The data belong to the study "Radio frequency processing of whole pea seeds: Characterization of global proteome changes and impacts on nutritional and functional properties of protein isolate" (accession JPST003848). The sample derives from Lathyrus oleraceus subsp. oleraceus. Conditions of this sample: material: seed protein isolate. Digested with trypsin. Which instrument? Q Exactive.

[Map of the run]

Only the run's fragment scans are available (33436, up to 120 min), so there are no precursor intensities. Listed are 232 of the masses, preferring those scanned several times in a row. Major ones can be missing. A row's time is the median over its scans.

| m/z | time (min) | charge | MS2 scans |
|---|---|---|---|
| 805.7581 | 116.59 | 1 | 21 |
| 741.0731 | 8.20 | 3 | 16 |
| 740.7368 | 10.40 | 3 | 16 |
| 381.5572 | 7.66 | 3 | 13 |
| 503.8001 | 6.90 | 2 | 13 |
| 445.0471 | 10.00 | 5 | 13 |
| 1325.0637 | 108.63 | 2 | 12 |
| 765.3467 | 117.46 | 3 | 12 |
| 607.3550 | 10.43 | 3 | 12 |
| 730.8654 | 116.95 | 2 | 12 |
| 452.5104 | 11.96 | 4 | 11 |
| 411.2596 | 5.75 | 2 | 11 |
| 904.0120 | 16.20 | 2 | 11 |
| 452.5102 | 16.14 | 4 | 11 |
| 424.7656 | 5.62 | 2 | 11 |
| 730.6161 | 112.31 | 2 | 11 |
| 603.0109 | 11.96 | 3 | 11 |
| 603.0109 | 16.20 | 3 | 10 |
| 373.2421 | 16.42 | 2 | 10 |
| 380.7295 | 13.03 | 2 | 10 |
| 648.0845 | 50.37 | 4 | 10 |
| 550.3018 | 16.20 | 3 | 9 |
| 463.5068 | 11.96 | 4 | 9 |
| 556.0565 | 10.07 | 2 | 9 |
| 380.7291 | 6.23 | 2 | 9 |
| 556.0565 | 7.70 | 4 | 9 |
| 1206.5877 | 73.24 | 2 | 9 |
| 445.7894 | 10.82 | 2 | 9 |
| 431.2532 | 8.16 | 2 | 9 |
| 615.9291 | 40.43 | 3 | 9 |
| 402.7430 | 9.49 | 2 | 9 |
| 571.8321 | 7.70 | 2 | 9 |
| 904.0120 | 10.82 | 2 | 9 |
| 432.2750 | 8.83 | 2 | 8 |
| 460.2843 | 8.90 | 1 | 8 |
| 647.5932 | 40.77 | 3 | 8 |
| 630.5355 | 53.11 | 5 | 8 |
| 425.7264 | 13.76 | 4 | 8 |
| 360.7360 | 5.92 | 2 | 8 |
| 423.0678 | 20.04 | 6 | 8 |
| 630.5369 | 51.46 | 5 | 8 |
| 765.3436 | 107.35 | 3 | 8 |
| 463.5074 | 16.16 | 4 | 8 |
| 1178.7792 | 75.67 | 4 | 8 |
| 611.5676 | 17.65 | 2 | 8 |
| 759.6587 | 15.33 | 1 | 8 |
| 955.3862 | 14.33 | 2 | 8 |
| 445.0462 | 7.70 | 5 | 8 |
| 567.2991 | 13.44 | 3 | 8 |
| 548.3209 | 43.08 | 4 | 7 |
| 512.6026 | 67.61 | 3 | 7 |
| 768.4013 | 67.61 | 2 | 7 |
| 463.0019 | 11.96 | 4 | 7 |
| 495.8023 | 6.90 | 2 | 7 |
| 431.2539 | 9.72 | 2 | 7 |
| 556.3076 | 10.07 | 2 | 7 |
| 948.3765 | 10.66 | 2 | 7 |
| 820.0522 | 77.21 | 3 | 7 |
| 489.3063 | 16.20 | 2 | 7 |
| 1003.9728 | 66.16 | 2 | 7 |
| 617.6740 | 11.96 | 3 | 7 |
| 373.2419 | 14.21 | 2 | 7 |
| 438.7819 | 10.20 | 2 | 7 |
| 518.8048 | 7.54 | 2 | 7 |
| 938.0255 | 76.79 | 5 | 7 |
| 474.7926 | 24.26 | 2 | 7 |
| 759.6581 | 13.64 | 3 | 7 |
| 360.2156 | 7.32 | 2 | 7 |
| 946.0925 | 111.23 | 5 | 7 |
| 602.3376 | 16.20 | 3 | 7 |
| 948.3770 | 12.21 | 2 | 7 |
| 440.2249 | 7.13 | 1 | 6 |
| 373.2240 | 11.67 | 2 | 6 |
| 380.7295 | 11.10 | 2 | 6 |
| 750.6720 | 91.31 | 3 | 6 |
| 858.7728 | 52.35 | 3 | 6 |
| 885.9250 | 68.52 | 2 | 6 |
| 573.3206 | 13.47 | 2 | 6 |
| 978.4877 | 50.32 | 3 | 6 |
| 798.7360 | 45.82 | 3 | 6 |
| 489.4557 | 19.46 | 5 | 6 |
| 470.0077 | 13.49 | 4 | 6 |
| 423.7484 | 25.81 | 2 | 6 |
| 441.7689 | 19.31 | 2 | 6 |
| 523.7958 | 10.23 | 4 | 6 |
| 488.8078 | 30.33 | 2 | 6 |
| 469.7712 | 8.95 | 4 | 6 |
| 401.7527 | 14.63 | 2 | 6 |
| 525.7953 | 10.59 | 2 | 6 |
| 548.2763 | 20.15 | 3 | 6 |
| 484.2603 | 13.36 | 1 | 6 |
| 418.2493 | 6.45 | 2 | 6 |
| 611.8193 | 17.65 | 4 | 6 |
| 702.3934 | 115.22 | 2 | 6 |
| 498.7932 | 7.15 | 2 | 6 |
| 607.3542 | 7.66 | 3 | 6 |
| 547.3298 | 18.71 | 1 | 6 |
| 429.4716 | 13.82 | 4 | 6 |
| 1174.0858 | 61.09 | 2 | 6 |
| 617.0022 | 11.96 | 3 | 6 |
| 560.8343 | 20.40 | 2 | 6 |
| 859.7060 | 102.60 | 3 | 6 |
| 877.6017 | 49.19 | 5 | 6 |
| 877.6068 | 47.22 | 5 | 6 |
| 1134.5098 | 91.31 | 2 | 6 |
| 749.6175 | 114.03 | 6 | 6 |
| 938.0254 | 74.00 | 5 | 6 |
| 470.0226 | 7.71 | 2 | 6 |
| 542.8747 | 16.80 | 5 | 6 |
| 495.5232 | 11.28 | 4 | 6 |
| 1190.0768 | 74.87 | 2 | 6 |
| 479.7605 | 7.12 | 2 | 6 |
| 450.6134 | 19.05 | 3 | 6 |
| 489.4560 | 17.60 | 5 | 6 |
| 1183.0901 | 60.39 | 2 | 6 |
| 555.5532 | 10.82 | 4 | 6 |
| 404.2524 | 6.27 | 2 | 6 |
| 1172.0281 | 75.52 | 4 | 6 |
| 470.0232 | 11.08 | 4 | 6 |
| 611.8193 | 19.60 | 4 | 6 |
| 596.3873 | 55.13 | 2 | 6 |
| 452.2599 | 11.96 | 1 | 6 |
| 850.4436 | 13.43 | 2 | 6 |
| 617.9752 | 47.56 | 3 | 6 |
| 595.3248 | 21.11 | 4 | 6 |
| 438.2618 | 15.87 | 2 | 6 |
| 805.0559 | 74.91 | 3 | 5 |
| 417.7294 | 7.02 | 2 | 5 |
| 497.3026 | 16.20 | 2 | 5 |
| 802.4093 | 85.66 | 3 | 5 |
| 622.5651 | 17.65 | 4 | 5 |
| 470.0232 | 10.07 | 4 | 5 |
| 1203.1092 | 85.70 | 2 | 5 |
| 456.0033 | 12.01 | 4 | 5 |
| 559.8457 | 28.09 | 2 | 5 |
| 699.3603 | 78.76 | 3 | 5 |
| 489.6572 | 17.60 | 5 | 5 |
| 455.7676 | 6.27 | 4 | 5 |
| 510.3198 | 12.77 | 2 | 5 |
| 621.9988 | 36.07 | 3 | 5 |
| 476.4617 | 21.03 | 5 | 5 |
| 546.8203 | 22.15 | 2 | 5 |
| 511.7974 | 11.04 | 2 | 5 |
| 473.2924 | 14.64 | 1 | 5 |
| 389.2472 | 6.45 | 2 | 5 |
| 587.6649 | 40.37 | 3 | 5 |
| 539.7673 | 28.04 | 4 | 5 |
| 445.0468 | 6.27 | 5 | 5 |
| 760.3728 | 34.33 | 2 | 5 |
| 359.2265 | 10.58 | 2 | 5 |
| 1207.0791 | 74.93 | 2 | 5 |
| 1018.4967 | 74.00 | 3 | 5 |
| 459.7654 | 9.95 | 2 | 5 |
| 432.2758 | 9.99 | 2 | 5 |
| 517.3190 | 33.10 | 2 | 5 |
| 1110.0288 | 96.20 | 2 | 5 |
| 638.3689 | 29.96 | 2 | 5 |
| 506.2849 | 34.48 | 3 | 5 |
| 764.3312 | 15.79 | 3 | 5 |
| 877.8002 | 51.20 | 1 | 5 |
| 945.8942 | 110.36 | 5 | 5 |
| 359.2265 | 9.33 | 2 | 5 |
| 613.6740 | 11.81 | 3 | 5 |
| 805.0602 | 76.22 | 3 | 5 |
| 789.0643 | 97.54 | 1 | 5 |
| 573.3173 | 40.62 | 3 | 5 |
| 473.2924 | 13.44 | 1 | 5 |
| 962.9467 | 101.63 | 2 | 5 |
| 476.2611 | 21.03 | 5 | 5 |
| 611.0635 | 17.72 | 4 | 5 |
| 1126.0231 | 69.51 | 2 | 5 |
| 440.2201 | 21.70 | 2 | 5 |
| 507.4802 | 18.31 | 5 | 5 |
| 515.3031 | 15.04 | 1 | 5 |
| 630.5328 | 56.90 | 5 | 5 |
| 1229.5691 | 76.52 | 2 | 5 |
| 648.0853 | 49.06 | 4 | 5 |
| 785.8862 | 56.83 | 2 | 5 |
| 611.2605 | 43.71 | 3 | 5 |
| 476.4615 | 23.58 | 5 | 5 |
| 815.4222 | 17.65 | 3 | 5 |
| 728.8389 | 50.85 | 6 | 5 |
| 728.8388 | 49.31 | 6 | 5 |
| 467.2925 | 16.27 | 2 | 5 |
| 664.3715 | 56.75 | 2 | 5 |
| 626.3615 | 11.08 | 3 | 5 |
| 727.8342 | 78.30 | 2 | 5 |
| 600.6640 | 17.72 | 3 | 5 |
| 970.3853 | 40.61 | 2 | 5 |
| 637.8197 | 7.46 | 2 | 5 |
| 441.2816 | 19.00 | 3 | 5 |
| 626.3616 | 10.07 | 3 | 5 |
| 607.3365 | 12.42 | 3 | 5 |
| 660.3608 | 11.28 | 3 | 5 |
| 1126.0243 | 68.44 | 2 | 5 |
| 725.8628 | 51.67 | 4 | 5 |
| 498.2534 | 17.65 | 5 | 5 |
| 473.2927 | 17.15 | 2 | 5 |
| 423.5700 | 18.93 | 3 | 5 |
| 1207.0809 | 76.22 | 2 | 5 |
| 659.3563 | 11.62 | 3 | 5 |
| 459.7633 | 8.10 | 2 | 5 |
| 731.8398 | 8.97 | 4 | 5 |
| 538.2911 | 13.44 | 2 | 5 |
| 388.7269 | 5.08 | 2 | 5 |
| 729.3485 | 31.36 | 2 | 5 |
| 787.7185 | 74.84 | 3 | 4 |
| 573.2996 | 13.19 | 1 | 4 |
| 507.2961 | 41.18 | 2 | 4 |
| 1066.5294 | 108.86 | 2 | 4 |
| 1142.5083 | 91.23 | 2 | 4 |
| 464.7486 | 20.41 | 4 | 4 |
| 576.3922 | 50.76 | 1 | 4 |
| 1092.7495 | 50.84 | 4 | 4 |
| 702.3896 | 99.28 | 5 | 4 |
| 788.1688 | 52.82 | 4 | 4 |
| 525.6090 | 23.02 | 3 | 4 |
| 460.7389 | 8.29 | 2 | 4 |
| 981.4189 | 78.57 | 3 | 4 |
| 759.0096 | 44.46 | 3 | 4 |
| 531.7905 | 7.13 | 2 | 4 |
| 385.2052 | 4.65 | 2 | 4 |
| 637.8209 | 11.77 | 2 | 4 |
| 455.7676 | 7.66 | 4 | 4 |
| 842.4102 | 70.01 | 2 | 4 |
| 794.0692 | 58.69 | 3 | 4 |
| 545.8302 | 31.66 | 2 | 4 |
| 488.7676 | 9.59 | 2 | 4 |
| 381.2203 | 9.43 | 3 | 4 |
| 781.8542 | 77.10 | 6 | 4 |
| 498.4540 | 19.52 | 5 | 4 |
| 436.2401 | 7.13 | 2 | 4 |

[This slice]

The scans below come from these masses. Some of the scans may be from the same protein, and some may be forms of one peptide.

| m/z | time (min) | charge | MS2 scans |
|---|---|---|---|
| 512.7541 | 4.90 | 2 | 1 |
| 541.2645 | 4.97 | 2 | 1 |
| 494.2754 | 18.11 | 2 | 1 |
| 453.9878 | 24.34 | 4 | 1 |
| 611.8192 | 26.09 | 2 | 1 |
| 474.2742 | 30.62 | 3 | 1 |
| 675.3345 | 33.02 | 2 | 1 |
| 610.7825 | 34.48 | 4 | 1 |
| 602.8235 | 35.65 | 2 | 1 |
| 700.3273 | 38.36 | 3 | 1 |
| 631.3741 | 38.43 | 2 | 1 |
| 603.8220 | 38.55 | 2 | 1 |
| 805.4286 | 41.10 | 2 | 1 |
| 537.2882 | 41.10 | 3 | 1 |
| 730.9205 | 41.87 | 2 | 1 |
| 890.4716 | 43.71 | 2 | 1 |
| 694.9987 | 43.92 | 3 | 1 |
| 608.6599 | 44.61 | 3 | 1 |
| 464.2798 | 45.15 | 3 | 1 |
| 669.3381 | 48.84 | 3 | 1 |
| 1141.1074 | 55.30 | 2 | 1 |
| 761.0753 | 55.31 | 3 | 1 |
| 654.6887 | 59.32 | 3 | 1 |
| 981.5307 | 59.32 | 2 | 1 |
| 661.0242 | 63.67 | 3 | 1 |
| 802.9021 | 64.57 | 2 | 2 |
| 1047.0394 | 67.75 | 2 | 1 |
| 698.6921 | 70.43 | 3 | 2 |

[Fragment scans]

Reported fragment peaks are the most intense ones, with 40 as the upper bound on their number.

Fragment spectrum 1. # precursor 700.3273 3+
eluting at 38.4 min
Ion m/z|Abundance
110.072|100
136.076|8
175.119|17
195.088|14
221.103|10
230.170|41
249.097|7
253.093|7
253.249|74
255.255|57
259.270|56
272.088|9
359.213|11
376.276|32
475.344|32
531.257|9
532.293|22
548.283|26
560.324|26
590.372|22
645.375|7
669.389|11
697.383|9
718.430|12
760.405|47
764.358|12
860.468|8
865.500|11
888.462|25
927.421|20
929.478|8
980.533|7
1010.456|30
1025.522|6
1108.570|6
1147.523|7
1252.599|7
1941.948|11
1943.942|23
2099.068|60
Assignments: {"175.119": "y1+", "548.283": "y4+", "764.358": "y6+", "927.421": "y7+", "532.293": "b4+", "645.375": "b5+", "760.405": "b6+", "888.462": "b7+", "1025.522": "b8+", "531.257": "y4-NH3+", "1010.456": "y8-CH4SO+", "1147.523": "y9-CH4SO+", "860.468": "a7+", "110.072": "imm H", "136.076": "imm Y", "230.170": "tag ion"}
Top candidate: [+229.1629]-GASSIDQHM[+15.9949]YSEPFER
Reliability: 99%

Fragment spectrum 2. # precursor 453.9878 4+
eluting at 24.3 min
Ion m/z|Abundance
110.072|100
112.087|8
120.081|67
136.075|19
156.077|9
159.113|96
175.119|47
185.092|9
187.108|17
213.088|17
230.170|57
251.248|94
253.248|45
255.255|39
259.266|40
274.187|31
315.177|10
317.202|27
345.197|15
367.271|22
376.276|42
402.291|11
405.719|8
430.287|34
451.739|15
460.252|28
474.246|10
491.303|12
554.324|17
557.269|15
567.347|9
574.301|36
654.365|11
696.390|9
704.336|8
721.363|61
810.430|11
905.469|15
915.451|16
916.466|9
Assignments: {"376.276": "y1+", "491.303": "y2+", "654.365": "y3+", "317.202": "b1+", "430.287": "b2+", "567.347": "b3+", "696.390": "b4+", "810.430": "b5+", "405.719": "b5++", "474.246": "b6++", "402.291": "a2+", "110.072": "imm H", "136.075": "imm Y", "230.170": "tag ion"}
Top candidate: [+229.1629]-SIHENHPDYDK[+229.1629]
Reliability: 99%

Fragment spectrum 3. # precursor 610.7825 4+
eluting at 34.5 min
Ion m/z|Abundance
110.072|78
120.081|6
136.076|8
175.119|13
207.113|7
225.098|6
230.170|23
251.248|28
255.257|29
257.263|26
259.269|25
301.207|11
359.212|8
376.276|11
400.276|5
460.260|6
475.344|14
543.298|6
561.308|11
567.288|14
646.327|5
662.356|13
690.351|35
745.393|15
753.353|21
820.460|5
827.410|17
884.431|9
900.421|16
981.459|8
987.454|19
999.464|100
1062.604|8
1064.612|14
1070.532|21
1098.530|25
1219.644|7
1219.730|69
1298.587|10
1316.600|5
Assignments: {"175.119": "y1+", "567.288": "y5+", "753.353": "y7+", "900.421": "y8+", "987.454": "y9+", "359.212": "b1+", "460.260": "b2+", "561.308": "b3+", "690.351": "b4+", "827.410": "b5+", "884.431": "b6+", "999.464": "b7+", "1098.530": "b8+", "1316.600": "b10+", "543.298": "b3-H2O+", "1298.587": "b10-H2O+", "662.356": "a4+", "1070.532": "a8+", "225.098": "internal-SH", "110.072": "imm H", "120.081": "imm F", "136.076": "imm Y", "230.170": "tag ion"}
Top candidate: [+229.1629]-ETTEHGDVMSHSFGEGYATR
Reliability: 99%

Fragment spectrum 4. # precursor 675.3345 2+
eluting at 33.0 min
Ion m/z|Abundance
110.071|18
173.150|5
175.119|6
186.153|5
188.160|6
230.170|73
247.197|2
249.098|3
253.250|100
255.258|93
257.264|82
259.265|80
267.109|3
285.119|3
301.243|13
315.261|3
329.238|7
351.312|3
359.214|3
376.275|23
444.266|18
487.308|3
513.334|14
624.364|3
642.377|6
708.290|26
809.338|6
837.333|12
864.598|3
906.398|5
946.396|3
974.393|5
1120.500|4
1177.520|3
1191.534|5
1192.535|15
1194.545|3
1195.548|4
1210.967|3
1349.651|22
Assignments: {"376.275": "y1+", "513.334": "y2+", "642.377": "y3+", "906.398": "y5+", "329.238": "b1+", "444.266": "b2+", "708.290": "b4+", "837.333": "b5+", "974.393": "b6+", "624.364": "y3-H2O+", "301.243": "a1+", "809.338": "a5+", "946.396": "a6+", "1349.651": "precursor+", "110.071": "imm H", "230.170": "tag ion"}
Top candidate: [+229.1629]-VDC[+45.9877]DEHK[+229.1629]
Reliability: 90%

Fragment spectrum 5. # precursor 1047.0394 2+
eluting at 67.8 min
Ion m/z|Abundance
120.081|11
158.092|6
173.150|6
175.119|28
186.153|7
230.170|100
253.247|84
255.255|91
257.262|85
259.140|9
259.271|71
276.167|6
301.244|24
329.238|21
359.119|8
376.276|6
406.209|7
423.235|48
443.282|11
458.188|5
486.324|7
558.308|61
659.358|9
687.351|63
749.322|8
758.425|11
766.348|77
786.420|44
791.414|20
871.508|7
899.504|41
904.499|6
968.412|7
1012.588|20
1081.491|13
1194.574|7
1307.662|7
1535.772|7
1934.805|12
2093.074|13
Assignments: {"175.119": "y1+", "276.167": "y2+", "423.235": "y3+", "766.348": "y7+", "968.412": "y9+", "1081.491": "y10+", "1194.574": "y11+", "1307.662": "y12+", "1535.772": "y14+", "329.238": "b1+", "443.282": "b2+", "558.308": "b3+", "687.351": "b4+", "786.420": "b5+", "899.504": "b6+", "1012.588": "b7+", "158.092": "y1-NH3+", "259.140": "y2-NH3+", "406.209": "y3-NH3+", "749.322": "y7-NH3+", "301.244": "a1+", "659.358": "a4+", "758.425": "a5+", "871.508": "a6+", "2093.074": "precursor+", "359.119": "internal-NDE", "458.188": "internal-NDEV", "120.081": "imm F", "230.170": "tag ion"}
Top candidate: [+229.1629]-VNDEVLLLSDGNGDFTR
Reliability: 99%

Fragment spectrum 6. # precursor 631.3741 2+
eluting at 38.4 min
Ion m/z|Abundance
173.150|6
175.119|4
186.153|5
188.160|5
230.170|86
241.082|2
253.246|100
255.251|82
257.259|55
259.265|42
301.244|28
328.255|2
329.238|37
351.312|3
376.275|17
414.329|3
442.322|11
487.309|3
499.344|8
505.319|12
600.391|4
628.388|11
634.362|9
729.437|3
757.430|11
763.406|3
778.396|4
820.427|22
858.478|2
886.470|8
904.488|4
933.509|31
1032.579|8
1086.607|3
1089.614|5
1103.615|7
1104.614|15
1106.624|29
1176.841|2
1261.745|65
Assignments: {"376.275": "y1+", "505.319": "y2+", "634.362": "y3+", "763.406": "y4+", "820.427": "y5+", "933.509": "y6+", "329.238": "b1+", "442.322": "b2+", "499.344": "b3+", "628.388": "b4+", "757.430": "b5+", "886.470": "b6+", "487.309": "y2-H2O+", "301.244": "a1+", "414.329": "a2+", "600.391": "a4+", "729.437": "a5+", "858.478": "a6+", "1261.745": "precursor+", "230.170": "tag ion"}
Top candidate: [+229.1629]-VLGEEEK[+229.1629]
Reliability: 99%

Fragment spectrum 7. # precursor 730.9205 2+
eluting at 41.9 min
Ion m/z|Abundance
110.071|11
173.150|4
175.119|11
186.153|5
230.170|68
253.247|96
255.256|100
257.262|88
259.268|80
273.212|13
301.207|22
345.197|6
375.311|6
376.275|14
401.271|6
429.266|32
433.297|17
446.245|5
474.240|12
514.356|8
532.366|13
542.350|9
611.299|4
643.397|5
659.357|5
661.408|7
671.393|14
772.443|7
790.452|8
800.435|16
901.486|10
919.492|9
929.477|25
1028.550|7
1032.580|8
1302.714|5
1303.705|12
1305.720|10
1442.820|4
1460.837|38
Assignments: {"376.275": "y1+", "433.297": "y2+", "532.366": "y3+", "661.408": "y4+", "790.452": "y5+", "919.492": "y6+", "1032.580": "y7+", "301.207": "b1+", "429.266": "b2+", "542.350": "b3+", "671.393": "b4+", "800.435": "b5+", "929.477": "b6+", "1028.550": "b7+", "643.397": "y4-H2O+", "772.443": "y5-H2O+", "901.486": "y6-H2O+", "273.212": "a1+", "401.271": "a2+", "514.356": "a3+", "1460.837": "precursor+", "230.170": "tag ion"}
Top candidate: [+229.1629]-AQIEEEVGK[+229.1629]
Reliability: 99%

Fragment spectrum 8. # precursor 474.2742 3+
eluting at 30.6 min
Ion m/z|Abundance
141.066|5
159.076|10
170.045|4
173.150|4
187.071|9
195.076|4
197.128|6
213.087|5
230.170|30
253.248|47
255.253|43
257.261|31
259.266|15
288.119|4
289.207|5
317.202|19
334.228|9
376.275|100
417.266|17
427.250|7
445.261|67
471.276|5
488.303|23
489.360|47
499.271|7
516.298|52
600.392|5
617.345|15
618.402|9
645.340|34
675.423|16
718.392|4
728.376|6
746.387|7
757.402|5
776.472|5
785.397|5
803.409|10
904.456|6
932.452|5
Assignments: {"376.275": "y1+", "489.360": "y2+", "618.402": "y3+", "675.423": "y4+", "776.472": "y5+", "317.202": "b1+", "445.261": "b2+", "516.298": "b3+", "645.340": "b4+", "746.387": "b5+", "803.409": "b6+", "932.452": "b7+", "600.392": "y3-H2O+", "427.250": "b2-H2O+", "499.271": "b3-NH3+", "728.376": "b5-H2O+", "785.397": "b6-H2O+", "289.207": "a1+", "417.266": "a2+", "488.303": "a3+", "617.345": "a4+", "718.392": "a5+", "904.456": "a7+", "141.066": "internal-TG-H2O", "159.076": "internal-TG", "187.071": "internal-GE", "288.119": "internal-ETG", "230.170": "tag ion"}
Top candidate: [+229.1629]-SQAETGEIK[+229.1629]
Reliability: 99%

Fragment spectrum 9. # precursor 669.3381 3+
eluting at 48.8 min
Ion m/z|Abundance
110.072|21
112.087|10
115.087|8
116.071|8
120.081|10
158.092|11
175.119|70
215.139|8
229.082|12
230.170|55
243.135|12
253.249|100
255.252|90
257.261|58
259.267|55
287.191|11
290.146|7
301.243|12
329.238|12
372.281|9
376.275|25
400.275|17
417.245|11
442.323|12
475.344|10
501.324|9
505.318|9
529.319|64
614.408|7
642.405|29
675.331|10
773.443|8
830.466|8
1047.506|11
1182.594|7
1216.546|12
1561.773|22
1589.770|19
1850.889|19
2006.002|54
Assignments: {"175.119": "y1+", "417.245": "y3+", "675.331": "y5+", "1047.506": "y8+", "287.191": "b1+", "400.275": "b2+", "529.319": "b3+", "642.405": "b4+", "773.443": "b5+", "830.466": "b6+", "1589.770": "b12+", "158.092": "y1-NH3+", "1216.546": "y10-NH3+", "372.281": "a2+", "501.324": "a3+", "614.408": "a4+", "1561.773": "a12+", "2006.002": "precursor+", "112.087": "imm R-NH3", "230.170": "tag ion"}
Top candidate: [+229.1629]-GLELMGESEREELER
Reliability: 99%

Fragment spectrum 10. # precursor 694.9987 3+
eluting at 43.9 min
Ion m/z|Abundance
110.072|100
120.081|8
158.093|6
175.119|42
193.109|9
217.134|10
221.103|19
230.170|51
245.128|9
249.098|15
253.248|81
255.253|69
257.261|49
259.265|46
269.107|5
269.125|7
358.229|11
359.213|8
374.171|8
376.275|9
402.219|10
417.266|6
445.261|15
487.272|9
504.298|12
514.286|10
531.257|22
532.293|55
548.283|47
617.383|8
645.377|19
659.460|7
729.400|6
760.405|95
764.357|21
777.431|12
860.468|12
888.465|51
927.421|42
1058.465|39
Compared with scan 1, this peptide measures about 15.99 Da lighter. The peaks in common include scan 1's b4+, b5+, b6+, b7+, y1+, y4+, y6+ and y7+.
Assignments: {"175.119": "y1+", "548.283": "y4+", "764.357": "y6+", "927.421": "y7+", "1058.465": "y8+", "358.229": "b2+", "445.261": "b3+", "532.293": "b4+", "645.377": "b5+", "760.405": "b6+", "888.465": "b7+", "158.093": "y1-NH3+", "531.257": "y4-NH3+", "374.171": "y6-NH3++", "514.286": "b4-H2O+", "417.266": "a3+", "504.298": "a4+", "617.383": "a5+", "860.468": "a7+", "217.134": "internal-PF-CO", "245.128": "internal-PF", "269.107": "internal-HM", "110.072": "imm H", "120.081": "imm F", "230.170": "tag ion"}
Top candidate: [+229.1629]-GASSIDQHMYSEPFER
Reliability: 99%

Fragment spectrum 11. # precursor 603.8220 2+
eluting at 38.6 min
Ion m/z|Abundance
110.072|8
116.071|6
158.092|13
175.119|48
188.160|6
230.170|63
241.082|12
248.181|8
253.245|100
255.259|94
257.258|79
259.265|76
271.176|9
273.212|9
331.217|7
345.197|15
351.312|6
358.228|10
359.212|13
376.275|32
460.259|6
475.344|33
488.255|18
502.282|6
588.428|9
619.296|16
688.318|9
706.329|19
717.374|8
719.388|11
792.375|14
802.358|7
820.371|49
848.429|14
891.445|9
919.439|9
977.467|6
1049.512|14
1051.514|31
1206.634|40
Assignments: {"175.119": "y1+", "719.388": "y6+", "848.429": "y7+", "359.212": "b1+", "488.255": "b2+", "619.296": "b3+", "706.329": "b4+", "820.371": "b5+", "919.439": "b6+", "158.092": "y1-NH3+", "271.176": "y2-NH3+", "688.318": "b4-H2O+", "802.358": "b5-H2O+", "331.217": "a1+", "460.259": "a2+", "792.375": "a5+", "891.445": "a6+", "1206.634": "precursor+", "230.170": "tag ion"}
Top candidate: [+229.1629]-EEMSNVLR
Reliability: 99%

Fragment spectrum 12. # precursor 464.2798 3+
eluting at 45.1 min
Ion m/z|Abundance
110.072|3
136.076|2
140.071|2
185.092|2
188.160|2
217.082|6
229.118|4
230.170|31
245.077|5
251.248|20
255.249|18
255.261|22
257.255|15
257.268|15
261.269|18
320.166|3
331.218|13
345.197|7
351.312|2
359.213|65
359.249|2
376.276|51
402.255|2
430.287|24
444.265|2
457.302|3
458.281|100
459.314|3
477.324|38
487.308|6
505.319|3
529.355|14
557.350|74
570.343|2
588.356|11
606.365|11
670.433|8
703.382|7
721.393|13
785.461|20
Assignments: {"376.276": "y1+", "477.324": "y2+", "606.365": "y3+", "721.393": "y4+", "359.213": "b1+", "458.281": "b2+", "557.350": "b3+", "670.433": "b4+", "785.461": "b5+", "359.249": "y1-NH3+", "459.314": "y2-H2O+", "588.356": "y3-H2O+", "703.382": "y4-H2O+", "331.218": "a1+", "430.287": "a2+", "529.355": "a3+", "217.082": "internal-DE-CO", "229.118": "internal-LD", "245.077": "internal-DE", "230.170": "tag ion"}
Top candidate: [+229.1629]-EVVLDETK[+229.1629]
Reliability: 99%

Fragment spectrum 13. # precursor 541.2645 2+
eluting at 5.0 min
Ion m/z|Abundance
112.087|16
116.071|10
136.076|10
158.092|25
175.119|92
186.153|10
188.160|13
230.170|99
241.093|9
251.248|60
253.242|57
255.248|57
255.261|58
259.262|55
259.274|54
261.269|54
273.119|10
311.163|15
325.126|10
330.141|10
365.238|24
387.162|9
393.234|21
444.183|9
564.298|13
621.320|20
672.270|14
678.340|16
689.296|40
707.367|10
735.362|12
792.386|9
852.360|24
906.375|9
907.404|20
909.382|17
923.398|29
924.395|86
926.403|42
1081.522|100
Assignments: {"175.119": "y1+", "689.296": "y9+", "393.234": "b1+", "564.298": "b4+", "621.320": "b5+", "678.340": "b6+", "735.362": "b7+", "792.386": "b8+", "907.404": "b9+", "158.092": "y1-NH3+", "273.119": "y2-NH3+", "330.141": "y3-NH3+", "387.162": "y4-NH3+", "444.183": "y5-NH3+", "672.270": "y9-NH3+", "365.238": "a1+", "707.367": "a7+", "1081.522": "precursor+", "112.087": "imm R-NH3", "136.076": "imm Y", "230.170": "tag ion"}
Top candidate: [+229.1629]-YGGGGGGGDR
Reliability: 99%

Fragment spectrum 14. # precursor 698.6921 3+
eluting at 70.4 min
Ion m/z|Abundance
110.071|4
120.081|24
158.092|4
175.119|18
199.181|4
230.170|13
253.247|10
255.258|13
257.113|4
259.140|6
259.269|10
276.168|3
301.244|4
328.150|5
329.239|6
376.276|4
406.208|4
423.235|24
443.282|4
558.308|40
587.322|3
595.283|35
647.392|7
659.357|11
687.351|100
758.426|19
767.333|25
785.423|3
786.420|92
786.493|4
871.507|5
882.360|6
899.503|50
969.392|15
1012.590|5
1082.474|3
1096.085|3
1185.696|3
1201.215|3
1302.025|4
Compared with scan 5, the neutral mass is about 0.99 Da heavier. The peaks in common include scan 5's b3+, b4+, b5+, b6+, b7+, y1+, y2+ and y3+. Moved by the same mass: that scan's y7+ to 767.333, y9+ to 969.392, y10+ to 1082.474.
Assignments: {"175.119": "y1+", "276.168": "y2+", "423.235": "y3+", "595.283": "y5+", "767.333": "y7+", "882.360": "y8+", "969.392": "y9+", "1082.474": "y10+", "329.239": "b1+", "443.282": "b2+", "558.308": "b3+", "687.351": "b4+", "786.420": "b5+", "899.503": "b6+", "1012.590": "b7+", "158.092": "y1-NH3+", "259.140": "y2-NH3+", "406.208": "y3-NH3+", "301.244": "a1+", "659.357": "a4+", "758.426": "a5+", "871.507": "a6+", "120.081": "imm F", "230.170": "tag ion"}
Top candidate: [+229.1629]-VNDEVLLLSDGN[+0.9840]GDFTR
Reliability: 98%

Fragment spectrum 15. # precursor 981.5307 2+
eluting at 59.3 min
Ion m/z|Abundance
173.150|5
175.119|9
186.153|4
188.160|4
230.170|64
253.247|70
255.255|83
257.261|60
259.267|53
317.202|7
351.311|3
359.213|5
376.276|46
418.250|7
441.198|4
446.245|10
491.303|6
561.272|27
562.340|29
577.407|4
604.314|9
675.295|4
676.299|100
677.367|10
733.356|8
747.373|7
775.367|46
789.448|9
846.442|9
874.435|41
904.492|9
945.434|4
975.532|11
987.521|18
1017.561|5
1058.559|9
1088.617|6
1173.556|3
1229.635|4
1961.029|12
Assignments: {"376.276": "y1+", "491.303": "y2+", "562.340": "y3+", "677.367": "y4+", "904.492": "y6+", "975.532": "y7+", "1088.617": "y8+", "317.202": "b1+", "446.245": "b2+", "561.272": "b3+", "676.299": "b4+", "775.367": "b5+", "874.435": "b6+", "987.521": "b7+", "1058.559": "b8+", "418.250": "a2+", "747.373": "a5+", "846.442": "a6+", "230.170": "tag ion"}
Top candidate: [+229.1629]-SEDDVVIANLDADK[+229.1629]
Reliability: 99%

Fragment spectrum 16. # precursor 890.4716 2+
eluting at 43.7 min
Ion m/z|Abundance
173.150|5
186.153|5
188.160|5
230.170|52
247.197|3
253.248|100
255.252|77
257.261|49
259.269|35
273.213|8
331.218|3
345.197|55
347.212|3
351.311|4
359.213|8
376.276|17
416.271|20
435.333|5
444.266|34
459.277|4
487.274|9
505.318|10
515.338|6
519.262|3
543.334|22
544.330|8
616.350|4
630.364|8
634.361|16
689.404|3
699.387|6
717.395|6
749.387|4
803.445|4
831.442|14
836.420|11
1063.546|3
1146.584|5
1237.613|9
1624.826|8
Assignments: {"376.276": "y1+", "505.318": "y2+", "634.361": "y3+", "749.387": "y4+", "836.420": "y5+", "1063.546": "y7+", "1237.613": "y9+", "345.197": "b1+", "444.266": "b2+", "543.334": "b3+", "630.364": "b4+", "717.395": "b5+", "831.442": "b6+", "1146.584": "b9+", "616.350": "y3-H2O+", "699.387": "b5-H2O+", "416.271": "a2+", "515.338": "a3+", "689.404": "a5+", "803.445": "a6+", "230.170": "tag ion"}
Top candidate: [+229.1629]-DVVSSNLSDEEK[+229.1629]
Reliability: 99%

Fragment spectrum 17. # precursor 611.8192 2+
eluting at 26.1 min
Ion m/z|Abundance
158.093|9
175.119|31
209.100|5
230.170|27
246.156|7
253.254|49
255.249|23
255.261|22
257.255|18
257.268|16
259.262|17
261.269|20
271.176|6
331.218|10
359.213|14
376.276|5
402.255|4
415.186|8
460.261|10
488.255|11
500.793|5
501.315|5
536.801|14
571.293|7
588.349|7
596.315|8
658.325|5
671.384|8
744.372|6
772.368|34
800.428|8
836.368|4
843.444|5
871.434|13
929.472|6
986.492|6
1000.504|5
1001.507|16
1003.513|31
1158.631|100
Compared with scan 11, this peptide measures about 15.99 Da heavier. Recurring here: that scan's b1+, b2+ and y1+. Shifted by that mass: scan 11's b5+ to 836.368.
Assignments: {"175.119": "y1+", "501.315": "y4+", "588.349": "y5+", "359.213": "b1+", "488.255": "b2+", "836.368": "b5+", "158.093": "y1-NH3+", "271.176": "y2-NH3+", "671.384": "y6-CH4SO+", "800.428": "y7-CH4SO+", "571.293": "b3-CH4SO+", "658.325": "b4-CH4SO+", "772.368": "b5-CH4SO+", "871.434": "b6-CH4SO+", "331.218": "a1+", "460.261": "a2+", "230.170": "tag ion"}
Top candidate: [+229.1629]-EEM[+15.9949]SNVLR
Reliability: 99%

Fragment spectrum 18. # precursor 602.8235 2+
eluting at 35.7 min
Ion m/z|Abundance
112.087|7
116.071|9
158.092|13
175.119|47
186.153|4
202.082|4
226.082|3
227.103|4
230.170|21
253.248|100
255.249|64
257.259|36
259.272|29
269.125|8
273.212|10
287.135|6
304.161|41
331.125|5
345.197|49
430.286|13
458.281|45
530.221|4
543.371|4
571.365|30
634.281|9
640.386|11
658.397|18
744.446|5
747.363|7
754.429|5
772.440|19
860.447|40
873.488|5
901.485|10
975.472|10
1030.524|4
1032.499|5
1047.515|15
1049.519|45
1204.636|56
Assignments: {"175.119": "y1+", "304.161": "y2+", "634.281": "y5+", "747.363": "y6+", "860.447": "y7+", "345.197": "b1+", "458.281": "b2+", "571.365": "b3+", "658.397": "b4+", "772.440": "b5+", "901.485": "b6+", "1030.524": "b7+", "158.092": "y1-NH3+", "287.135": "y2-NH3+", "530.221": "y4-NH3+", "640.386": "b4-H2O+", "754.429": "b5-H2O+", "430.286": "a2+", "543.371": "a3+", "744.446": "a5+", "873.488": "a6+", "1204.636": "precursor+", "202.082": "internal-SN", "331.125": "internal-SNE", "112.087": "imm R-NH3", "230.170": "tag ion"}
Top candidate: [+229.1629]-DLLSNEER
Reliability: 99%

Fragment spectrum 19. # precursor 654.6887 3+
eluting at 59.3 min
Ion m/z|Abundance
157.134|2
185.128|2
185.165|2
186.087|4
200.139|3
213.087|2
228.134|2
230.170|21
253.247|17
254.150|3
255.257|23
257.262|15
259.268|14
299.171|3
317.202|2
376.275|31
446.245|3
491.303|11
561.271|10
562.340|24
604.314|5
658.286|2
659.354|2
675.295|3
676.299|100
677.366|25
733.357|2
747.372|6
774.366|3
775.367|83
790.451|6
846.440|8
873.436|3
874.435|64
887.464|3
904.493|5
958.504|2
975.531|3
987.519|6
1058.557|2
The same neutral mass as scan 15, at another charge and at about the same time. Shared peaks include scan 15's b7+, b8+, y1+, y2+, y3+, y4+, y6+ and y7+.
Assignments: {"376.275": "y1+", "491.303": "y2+", "562.340": "y3+", "677.366": "y4+", "790.451": "y5+", "904.493": "y6+", "975.531": "y7+", "317.202": "b1+", "446.245": "b2+", "561.271": "b3+", "676.299": "b4+", "775.367": "b5+", "874.435": "b6+", "987.519": "b7+", "1058.557": "b8+", "659.354": "y4-H2O+", "887.464": "y6-NH3+", "958.504": "y7-NH3+", "658.286": "b4-H2O+", "747.372": "a5+", "846.440": "a6+", "157.134": "internal-IA-CO", "185.128": "internal-IA", "186.087": "internal-AN", "200.139": "internal-NL-CO", "228.134": "internal-NL", "299.171": "internal-IAN", "230.170": "tag ion"}
Top candidate: [+229.1629]-SEDDVVIANLDADK[+229.1629]
Reliability: 99%

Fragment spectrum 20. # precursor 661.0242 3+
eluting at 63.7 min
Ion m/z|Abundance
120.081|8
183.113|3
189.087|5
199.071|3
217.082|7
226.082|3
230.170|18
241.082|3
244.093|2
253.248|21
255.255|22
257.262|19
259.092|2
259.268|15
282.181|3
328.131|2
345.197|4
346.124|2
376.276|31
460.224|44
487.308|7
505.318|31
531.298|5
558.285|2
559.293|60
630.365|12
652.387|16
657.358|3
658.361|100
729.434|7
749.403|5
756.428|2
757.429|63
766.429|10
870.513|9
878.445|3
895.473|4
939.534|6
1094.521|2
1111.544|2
Assignments: {"376.276": "y1+", "505.318": "y2+", "652.387": "y3+", "766.429": "y4+", "895.473": "y5+", "1111.544": "y7+", "345.197": "b1+", "460.224": "b2+", "559.293": "b3+", "658.361": "b4+", "757.429": "b5+", "870.513": "b6+", "487.308": "y2-H2O+", "749.403": "y4-NH3+", "878.445": "y5-NH3+", "1094.521": "y7-NH3+", "939.534": "b7-H2O+", "531.298": "a3+", "630.365": "a4+", "729.434": "a5+", "189.087": "internal-SE-CO", "199.071": "internal-SE-H2O", "217.082": "internal-SE", "226.082": "internal-EN-H2O", "241.082": "internal-EE-H2O", "244.093": "internal-EN", "259.092": "internal-EE", "346.124": "internal-SEE", "120.081": "imm F", "230.170": "tag ion"}
Top candidate: [+229.1629]-DDVVVLSEENFEK[+229.1629]
Reliability: 99%

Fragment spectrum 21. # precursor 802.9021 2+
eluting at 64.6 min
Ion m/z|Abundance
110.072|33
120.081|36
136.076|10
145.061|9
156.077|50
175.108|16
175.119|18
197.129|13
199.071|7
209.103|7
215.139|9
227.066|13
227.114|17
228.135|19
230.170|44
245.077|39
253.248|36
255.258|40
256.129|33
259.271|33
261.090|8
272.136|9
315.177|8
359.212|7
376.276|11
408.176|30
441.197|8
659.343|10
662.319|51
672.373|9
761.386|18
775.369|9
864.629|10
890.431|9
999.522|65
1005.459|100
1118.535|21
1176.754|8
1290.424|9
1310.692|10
Assignments: {"156.077": "y1+", "227.114": "y2+", "359.212": "b1+", "662.319": "b4+", "761.386": "b5+", "890.431": "b6+", "1005.459": "b7+", "1118.535": "b8+", "209.103": "y2-H2O+", "110.072": "imm H", "120.081": "imm F", "230.170": "tag ion"}
Top candidate: [+229.1629]-ESTDVEDLFIAH
Reliability: 99%

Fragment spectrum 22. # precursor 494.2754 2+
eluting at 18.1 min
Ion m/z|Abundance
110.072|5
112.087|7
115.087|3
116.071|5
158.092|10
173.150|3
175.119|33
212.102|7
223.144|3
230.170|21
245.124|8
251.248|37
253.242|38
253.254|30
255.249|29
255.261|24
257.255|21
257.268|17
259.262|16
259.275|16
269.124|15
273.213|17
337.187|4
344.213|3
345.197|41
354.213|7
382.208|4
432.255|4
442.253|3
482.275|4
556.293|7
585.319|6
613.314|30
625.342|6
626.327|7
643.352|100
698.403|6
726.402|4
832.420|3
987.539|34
Assignments: {"175.119": "y1+", "432.255": "y4+", "643.352": "y6+", "345.197": "b1+", "442.253": "b2+", "556.293": "b3+", "613.314": "b4+", "726.402": "b5+", "158.092": "y1-NH3+", "245.124": "y2-NH3+", "625.342": "y6-H2O+", "626.327": "y6-NH3+", "585.319": "a4+", "698.403": "a5+", "987.539": "precursor+", "269.124": "internal-PNG", "382.208": "internal-PNGI", "112.087": "imm R-NH3", "230.170": "tag ion"}
Top candidate: [+229.1629]-DPNGISR
Reliability: 99%

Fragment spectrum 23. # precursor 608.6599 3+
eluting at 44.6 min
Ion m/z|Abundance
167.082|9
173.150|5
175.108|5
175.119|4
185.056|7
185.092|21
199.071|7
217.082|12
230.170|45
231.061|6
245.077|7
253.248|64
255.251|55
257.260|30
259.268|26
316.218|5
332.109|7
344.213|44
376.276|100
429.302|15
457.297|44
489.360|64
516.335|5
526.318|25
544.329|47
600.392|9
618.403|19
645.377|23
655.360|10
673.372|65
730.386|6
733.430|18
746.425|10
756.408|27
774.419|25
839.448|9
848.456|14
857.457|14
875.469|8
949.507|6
Assignments: {"376.276": "y1+", "489.360": "y2+", "618.403": "y3+", "733.430": "y4+", "848.456": "y5+", "949.507": "y6+", "344.213": "b1+", "457.297": "b2+", "544.329": "b3+", "673.372": "b4+", "774.419": "b5+", "875.469": "b6+", "600.392": "y3-H2O+", "526.318": "b3-H2O+", "655.360": "b4-H2O+", "756.408": "b5-H2O+", "857.457": "b6-H2O+", "316.218": "a1+", "429.302": "a2+", "516.335": "a3+", "645.377": "a4+", "746.425": "a5+", "199.071": "internal-SE-H2O", "217.082": "internal-SE", "231.061": "internal-DD", "245.077": "internal-DE", "332.109": "internal-TDD", "230.170": "tag ion"}
Top candidate: [+229.1629]-NLSETTTDDELK[+229.1629]
Reliability: 99%

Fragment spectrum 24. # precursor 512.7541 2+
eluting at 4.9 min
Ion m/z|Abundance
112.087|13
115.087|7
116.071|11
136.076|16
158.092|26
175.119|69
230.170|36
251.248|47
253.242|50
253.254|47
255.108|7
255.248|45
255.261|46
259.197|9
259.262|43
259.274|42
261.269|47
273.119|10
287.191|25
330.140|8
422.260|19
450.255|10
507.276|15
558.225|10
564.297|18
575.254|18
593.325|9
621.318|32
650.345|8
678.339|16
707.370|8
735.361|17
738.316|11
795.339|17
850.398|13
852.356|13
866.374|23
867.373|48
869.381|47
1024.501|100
Assignments: {"175.119": "y1+", "575.254": "y7+", "738.316": "y8+", "287.191": "b1+", "450.255": "b2+", "507.276": "b3+", "564.297": "b4+", "621.318": "b5+", "678.339": "b6+", "735.361": "b7+", "158.092": "y1-NH3+", "273.119": "y2-NH3+", "330.140": "y3-NH3+", "558.225": "y7-NH3+", "259.197": "a1+", "422.260": "a2+", "593.325": "a5+", "650.345": "a6+", "707.370": "a7+", "1024.501": "precursor+", "112.087": "imm R-NH3", "136.076": "imm Y", "230.170": "tag ion"}
Top candidate: [+229.1629]-GYGGGGGDR
Reliability: 99%

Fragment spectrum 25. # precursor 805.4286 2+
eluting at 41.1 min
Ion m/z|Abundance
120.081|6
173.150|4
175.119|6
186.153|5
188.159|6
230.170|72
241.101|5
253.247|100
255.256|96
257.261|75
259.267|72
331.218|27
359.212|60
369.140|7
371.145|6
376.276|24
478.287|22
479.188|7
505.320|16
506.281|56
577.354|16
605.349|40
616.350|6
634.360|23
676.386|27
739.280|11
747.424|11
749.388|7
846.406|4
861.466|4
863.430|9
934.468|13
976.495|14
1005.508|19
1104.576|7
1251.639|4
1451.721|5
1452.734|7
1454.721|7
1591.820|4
Assignments: {"376.276": "y1+", "505.320": "y2+", "634.360": "y3+", "749.388": "y4+", "863.430": "y5+", "934.468": "y6+", "1005.508": "y7+", "1104.576": "y8+", "1251.639": "y9+", "359.212": "b1+", "506.281": "b2+", "605.349": "b3+", "676.386": "b4+", "747.424": "b5+", "861.466": "b6+", "976.495": "b7+", "616.350": "y3-H2O+", "846.406": "y5-NH3+", "331.218": "a1+", "478.287": "a2+", "577.354": "a3+", "120.081": "imm F", "230.170": "tag ion"}
Top candidate: [+229.1629]-EFVAANDEEK[+229.1629]
Reliability: 99%

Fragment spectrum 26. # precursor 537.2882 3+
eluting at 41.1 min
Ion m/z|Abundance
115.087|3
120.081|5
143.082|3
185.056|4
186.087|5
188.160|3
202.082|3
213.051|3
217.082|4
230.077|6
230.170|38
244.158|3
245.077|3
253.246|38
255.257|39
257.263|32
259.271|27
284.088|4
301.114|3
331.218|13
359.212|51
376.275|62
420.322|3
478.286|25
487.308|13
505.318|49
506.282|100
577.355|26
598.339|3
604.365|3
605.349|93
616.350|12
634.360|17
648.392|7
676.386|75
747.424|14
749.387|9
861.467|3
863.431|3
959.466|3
The same neutral mass as scan 25, in a different charge state and at about the same time. Shared peaks include scan 25's b4+, b5+, b6+, y1+, y2+, y3+, y4+ and y5+.
Assignments: {"376.275": "y1+", "505.318": "y2+", "634.360": "y3+", "749.387": "y4+", "863.431": "y5+", "359.212": "b1+", "506.282": "b2+", "605.349": "b3+", "676.386": "b4+", "747.424": "b5+", "861.467": "b6+", "487.308": "y2-H2O+", "244.158": "y2-H2O++", "616.350": "y3-H2O+", "959.466": "b7-NH3+", "331.218": "a1+", "478.286": "a2+", "577.355": "a3+", "648.392": "a4+", "115.087": "internal-AA-CO", "143.082": "internal-AA", "186.087": "internal-AN", "202.082": "internal-ND-CO", "217.082": "internal-DE-CO", "230.077": "internal-ND", "245.077": "internal-DE", "301.114": "internal-AND", "120.081": "imm F", "230.170": "tag ion"}
Top candidate: [+229.1629]-EFVAANDEEK[+229.1629]
Reliability: 99%

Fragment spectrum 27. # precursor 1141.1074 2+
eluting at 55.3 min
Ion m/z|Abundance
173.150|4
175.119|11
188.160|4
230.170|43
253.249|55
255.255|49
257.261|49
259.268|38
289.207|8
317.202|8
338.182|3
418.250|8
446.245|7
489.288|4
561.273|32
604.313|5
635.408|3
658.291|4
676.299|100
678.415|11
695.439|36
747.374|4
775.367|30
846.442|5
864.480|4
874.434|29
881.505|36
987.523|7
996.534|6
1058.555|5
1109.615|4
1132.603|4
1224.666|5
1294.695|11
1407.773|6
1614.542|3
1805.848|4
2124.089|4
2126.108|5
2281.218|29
Relative to scan 15, this peptide measures about 319.15 Da heavier. Shared peaks include that scan's b1+, b2+, b3+, b4+, b5+, b6+, b7+ and b8+. Shifted by that mass: scan 15's y1+ to 695.439 (y3+ here), y3+ to 881.505 (y5+ here), y4+ to 996.534 (y6+ here), y7+ to 1294.695 (y9+ here), y8+ to 1407.773 (y10+ here).
Assignments: {"175.119": "y1+", "338.182": "y2+", "695.439": "y3+", "881.505": "y5+", "996.534": "y6+", "1109.615": "y7+", "1294.695": "y9+", "1407.773": "y10+", "317.202": "b1+", "446.245": "b2+", "561.273": "b3+", "676.299": "b4+", "775.367": "b5+", "874.434": "b6+", "987.523": "b7+", "1058.555": "b8+", "678.415": "y3-NH3+", "864.480": "y5-NH3+", "658.291": "b4-H2O+", "289.207": "a1+", "418.250": "a2+", "747.374": "a5+", "846.442": "a6+", "1132.603": "precursor-NH3++", "2281.218": "precursor+", "230.170": "tag ion"}
Top candidate: [+229.1629]-SEDDVVIANLDADK[+229.1629]YR
Reliability: 99%

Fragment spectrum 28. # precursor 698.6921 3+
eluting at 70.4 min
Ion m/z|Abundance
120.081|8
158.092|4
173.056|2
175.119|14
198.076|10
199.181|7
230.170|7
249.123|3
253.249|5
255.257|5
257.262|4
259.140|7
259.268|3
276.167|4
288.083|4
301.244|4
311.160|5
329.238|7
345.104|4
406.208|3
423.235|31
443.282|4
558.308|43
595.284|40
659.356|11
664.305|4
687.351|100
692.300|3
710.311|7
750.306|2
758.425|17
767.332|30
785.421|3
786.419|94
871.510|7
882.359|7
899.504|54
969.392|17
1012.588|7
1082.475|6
The same precursor as scan 14 and at about the same time. Recurring here: that scan's y1+, y2+, y3+, y5+, y7+, y8+, y9+ and y10+.
Assignments: {"175.119": "y1+", "276.167": "y2+", "423.235": "y3+", "595.284": "y5+", "710.311": "y6+", "767.332": "y7+", "882.359": "y8+", "969.392": "y9+", "1082.475": "y10+", "329.238": "b1+", "443.282": "b2+", "558.308": "b3+", "687.351": "b4+", "786.419": "b5+", "899.504": "b6+", "1012.588": "b7+", "158.092": "y1-NH3+", "259.140": "y2-NH3+", "406.208": "y3-NH3+", "692.300": "y6-H2O+", "750.306": "y7-NH3+", "301.244": "a1+", "659.356": "a4+", "758.425": "a5+", "871.510": "a6+", "173.056": "internal-DG", "249.123": "internal-FT", "288.083": "internal-DGN[+0.9840]", "345.104": "internal-DGN[+0.9840]G", "120.081": "imm F", "230.170": "tag ion"}
Top candidate: [+229.1629]-VNDEVLLLSDGN[+0.9840]GDFTR
Reliability: 99%

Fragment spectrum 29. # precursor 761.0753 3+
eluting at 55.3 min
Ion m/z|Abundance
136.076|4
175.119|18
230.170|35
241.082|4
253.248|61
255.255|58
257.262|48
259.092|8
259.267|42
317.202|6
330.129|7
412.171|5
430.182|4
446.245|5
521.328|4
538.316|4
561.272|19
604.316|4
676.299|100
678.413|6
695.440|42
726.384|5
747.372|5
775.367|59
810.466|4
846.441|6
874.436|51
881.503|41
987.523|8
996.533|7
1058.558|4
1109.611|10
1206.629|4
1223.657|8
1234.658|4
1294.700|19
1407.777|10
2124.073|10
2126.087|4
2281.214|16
The same neutral mass as scan 27, in a different charge state and at about the same time. Shared peaks include scan 27's b8+, y1+, y3+, y5+, y6+, y7+, y9+ and y10+.
Assignments: {"175.119": "y1+", "695.440": "y3+", "810.466": "y4+", "881.503": "y5+", "996.533": "y6+", "1109.611": "y7+", "1223.657": "y8+", "1294.700": "y9+", "1407.777": "y10+", "317.202": "b1+", "446.245": "b2+", "561.272": "b3+", "676.299": "b4+", "775.367": "b5+", "874.436": "b6+", "987.523": "b7+", "1058.558": "b8+", "678.413": "y3-NH3+", "1206.629": "y8-NH3+", "747.372": "a5+", "846.441": "a6+", "2281.214": "precursor+", "330.129": "internal-DDV", "521.328": "internal-K[+229.1629]Y", "136.076": "imm Y", "230.170": "tag ion"}
Top candidate: [+229.1629]-SEDDVVIANLDADK[+229.1629]YR
Reliability: 99%

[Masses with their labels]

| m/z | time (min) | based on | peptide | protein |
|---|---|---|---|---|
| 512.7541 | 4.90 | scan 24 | [+229.1629]-GYGGGGGDR | RRM domain-containing protein (A0A9D4VTL5) |
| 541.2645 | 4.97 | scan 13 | [+229.1629]-YGGGGGGGDR | RRM domain-containing protein (A0A9D4VTL5) |
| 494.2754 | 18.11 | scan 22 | [+229.1629]-DPNGISR | Polyadenylate-binding protein (A0A9D4VN47) |
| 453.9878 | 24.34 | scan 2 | [+229.1629]-SIHENHPDYDK[+229.1629] | Late embryogenesis abundant protein (A0A9D4YJT2) |
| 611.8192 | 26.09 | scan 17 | [+229.1629]-EEM[+15.9949]SNVLR | 60S ribosomal protein L36 (A0A9D5A9M6) |
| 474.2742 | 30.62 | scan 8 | [+229.1629]-SQAETGEIK[+229.1629] | rbcL |
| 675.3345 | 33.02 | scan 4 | [+229.1629]-VDC[+45.9877]DEHK[+229.1629] | protein disulfide-isomerase (A0A9D4WBQ9) |
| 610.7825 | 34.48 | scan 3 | [+229.1629]-ETTEHGDVMSHSFGEGYATR | Late embryogenesis abundant protein (A0A9D4YJT2) |
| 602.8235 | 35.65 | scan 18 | [+229.1629]-DLLSNEER | Glucose-6-phosphate isomerase (A0A9D5BGG4) |
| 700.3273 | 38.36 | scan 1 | [+229.1629]-GASSIDQHM[+15.9949]YSEPFER | Glucose-6-phosphate isomerase (A0A9D5BGG4) |
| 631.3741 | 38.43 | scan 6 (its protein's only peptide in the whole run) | [+229.1629]-VLGEEEK[+229.1629] | F1F0-ATPase inhibitor protein (A0A9D4ZWU1) (rests on one peptide) |
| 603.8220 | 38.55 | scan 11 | [+229.1629]-EEMSNVLR | 60S ribosomal protein L36 (A0A9D5A9M6) |
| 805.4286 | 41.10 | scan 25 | [+229.1629]-EFVAANDEEK[+229.1629] | protein disulfide-isomerase (A0A9D4WBQ9) |
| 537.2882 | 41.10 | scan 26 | [+229.1629]-EFVAANDEEK[+229.1629] | protein disulfide-isomerase (A0A9D4WBQ9) |
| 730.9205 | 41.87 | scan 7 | [+229.1629]-AQIEEEVGK[+229.1629] | protein disulfide-isomerase (A0A9D4WBQ9) |
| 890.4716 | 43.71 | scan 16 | [+229.1629]-DVVSSNLSDEEK[+229.1629] | Galactokinase (A0A9D5AQB7) |
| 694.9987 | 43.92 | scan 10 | [+229.1629]-GASSIDQHMYSEPFER | Glucose-6-phosphate isomerase (A0A9D5BGG4) |
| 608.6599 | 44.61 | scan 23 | [+229.1629]-NLSETTTDDELK[+229.1629] | Polyadenylate-binding protein (A0A9D4VN47) |
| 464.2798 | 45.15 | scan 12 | [+229.1629]-EVVLDETK[+229.1629] | protein disulfide-isomerase (A0A9D4WBQ9) |
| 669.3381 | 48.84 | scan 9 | [+229.1629]-GLELMGESEREELER | Glabrous enhancer-binding protein-like DBD domain-containing protein (A0A9D4WS63) |
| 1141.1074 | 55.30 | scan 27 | [+229.1629]-SEDDVVIANLDADK[+229.1629]YR | protein disulfide-isomerase (A0A9D4WBQ9) |
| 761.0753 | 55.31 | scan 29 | [+229.1629]-SEDDVVIANLDADK[+229.1629]YR | protein disulfide-isomerase (A0A9D4WBQ9) |
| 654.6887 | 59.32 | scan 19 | [+229.1629]-SEDDVVIANLDADK[+229.1629] | protein disulfide-isomerase (A0A9D4WBQ9) |
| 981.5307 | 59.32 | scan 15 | [+229.1629]-SEDDVVIANLDADK[+229.1629] | protein disulfide-isomerase (A0A9D4WBQ9) |
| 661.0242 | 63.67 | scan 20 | [+229.1629]-DDVVVLSEENFEK[+229.1629] | protein disulfide-isomerase (A0A9D4WBQ9) |
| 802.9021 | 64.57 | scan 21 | [+229.1629]-ESTDVEDLFIAH | Xylose isomerase (A0A9D4XA28) |
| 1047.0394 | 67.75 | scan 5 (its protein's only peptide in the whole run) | [+229.1629]-VNDEVLLLSDGNGDFTR | Glutaredoxin-dependent peroxiredoxin (A0A9D5AXF8) (rests on one peptide) |
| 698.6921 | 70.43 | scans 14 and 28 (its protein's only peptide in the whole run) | [+229.1629]-VNDEVLLLSDGN[+0.9840]GDFTR | Glutaredoxin-dependent peroxiredoxin (A0A9D5AXF8) (rests on one peptide) |

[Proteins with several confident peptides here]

- Scans 1, 10 and 18: 2 peptides of Glucose-6-phosphate isomerase (KIW84_011990, A0A9D5BGG4). These scans cover residues 30-37 and 301-316 of its 568 residues.
- Scans 2 and 3: 2 peptides of Late embryogenesis abundant protein (KIW84_024631, A0A9D4YJT2). These scans cover residues 55-74 and 95-105 of its 125 residues.
- Scans 4, 7, 12, 15, 19, 20, 25, 26, 27 and 29: 7 peptides of protein disulfide-isomerase (KIW84_064444, A0A9D4WBQ9). These scans cover residues 27-39, 84-90, 157-164, 194-209, 279-288 and 293-301 of its 362 residues.
- Scans 13 and 24: 2 peptides of RRM domain-containing protein (KIW84_074271, A0A9D4VTL5). These scans cover residues 169-187 of its 221 residues.
- Scans 22 and 23: 2 peptides of Polyadenylate-binding protein (KIW84_073253, A0A9D4VN47). These scans cover residues 223-234 and 354-360 of its 658 residues.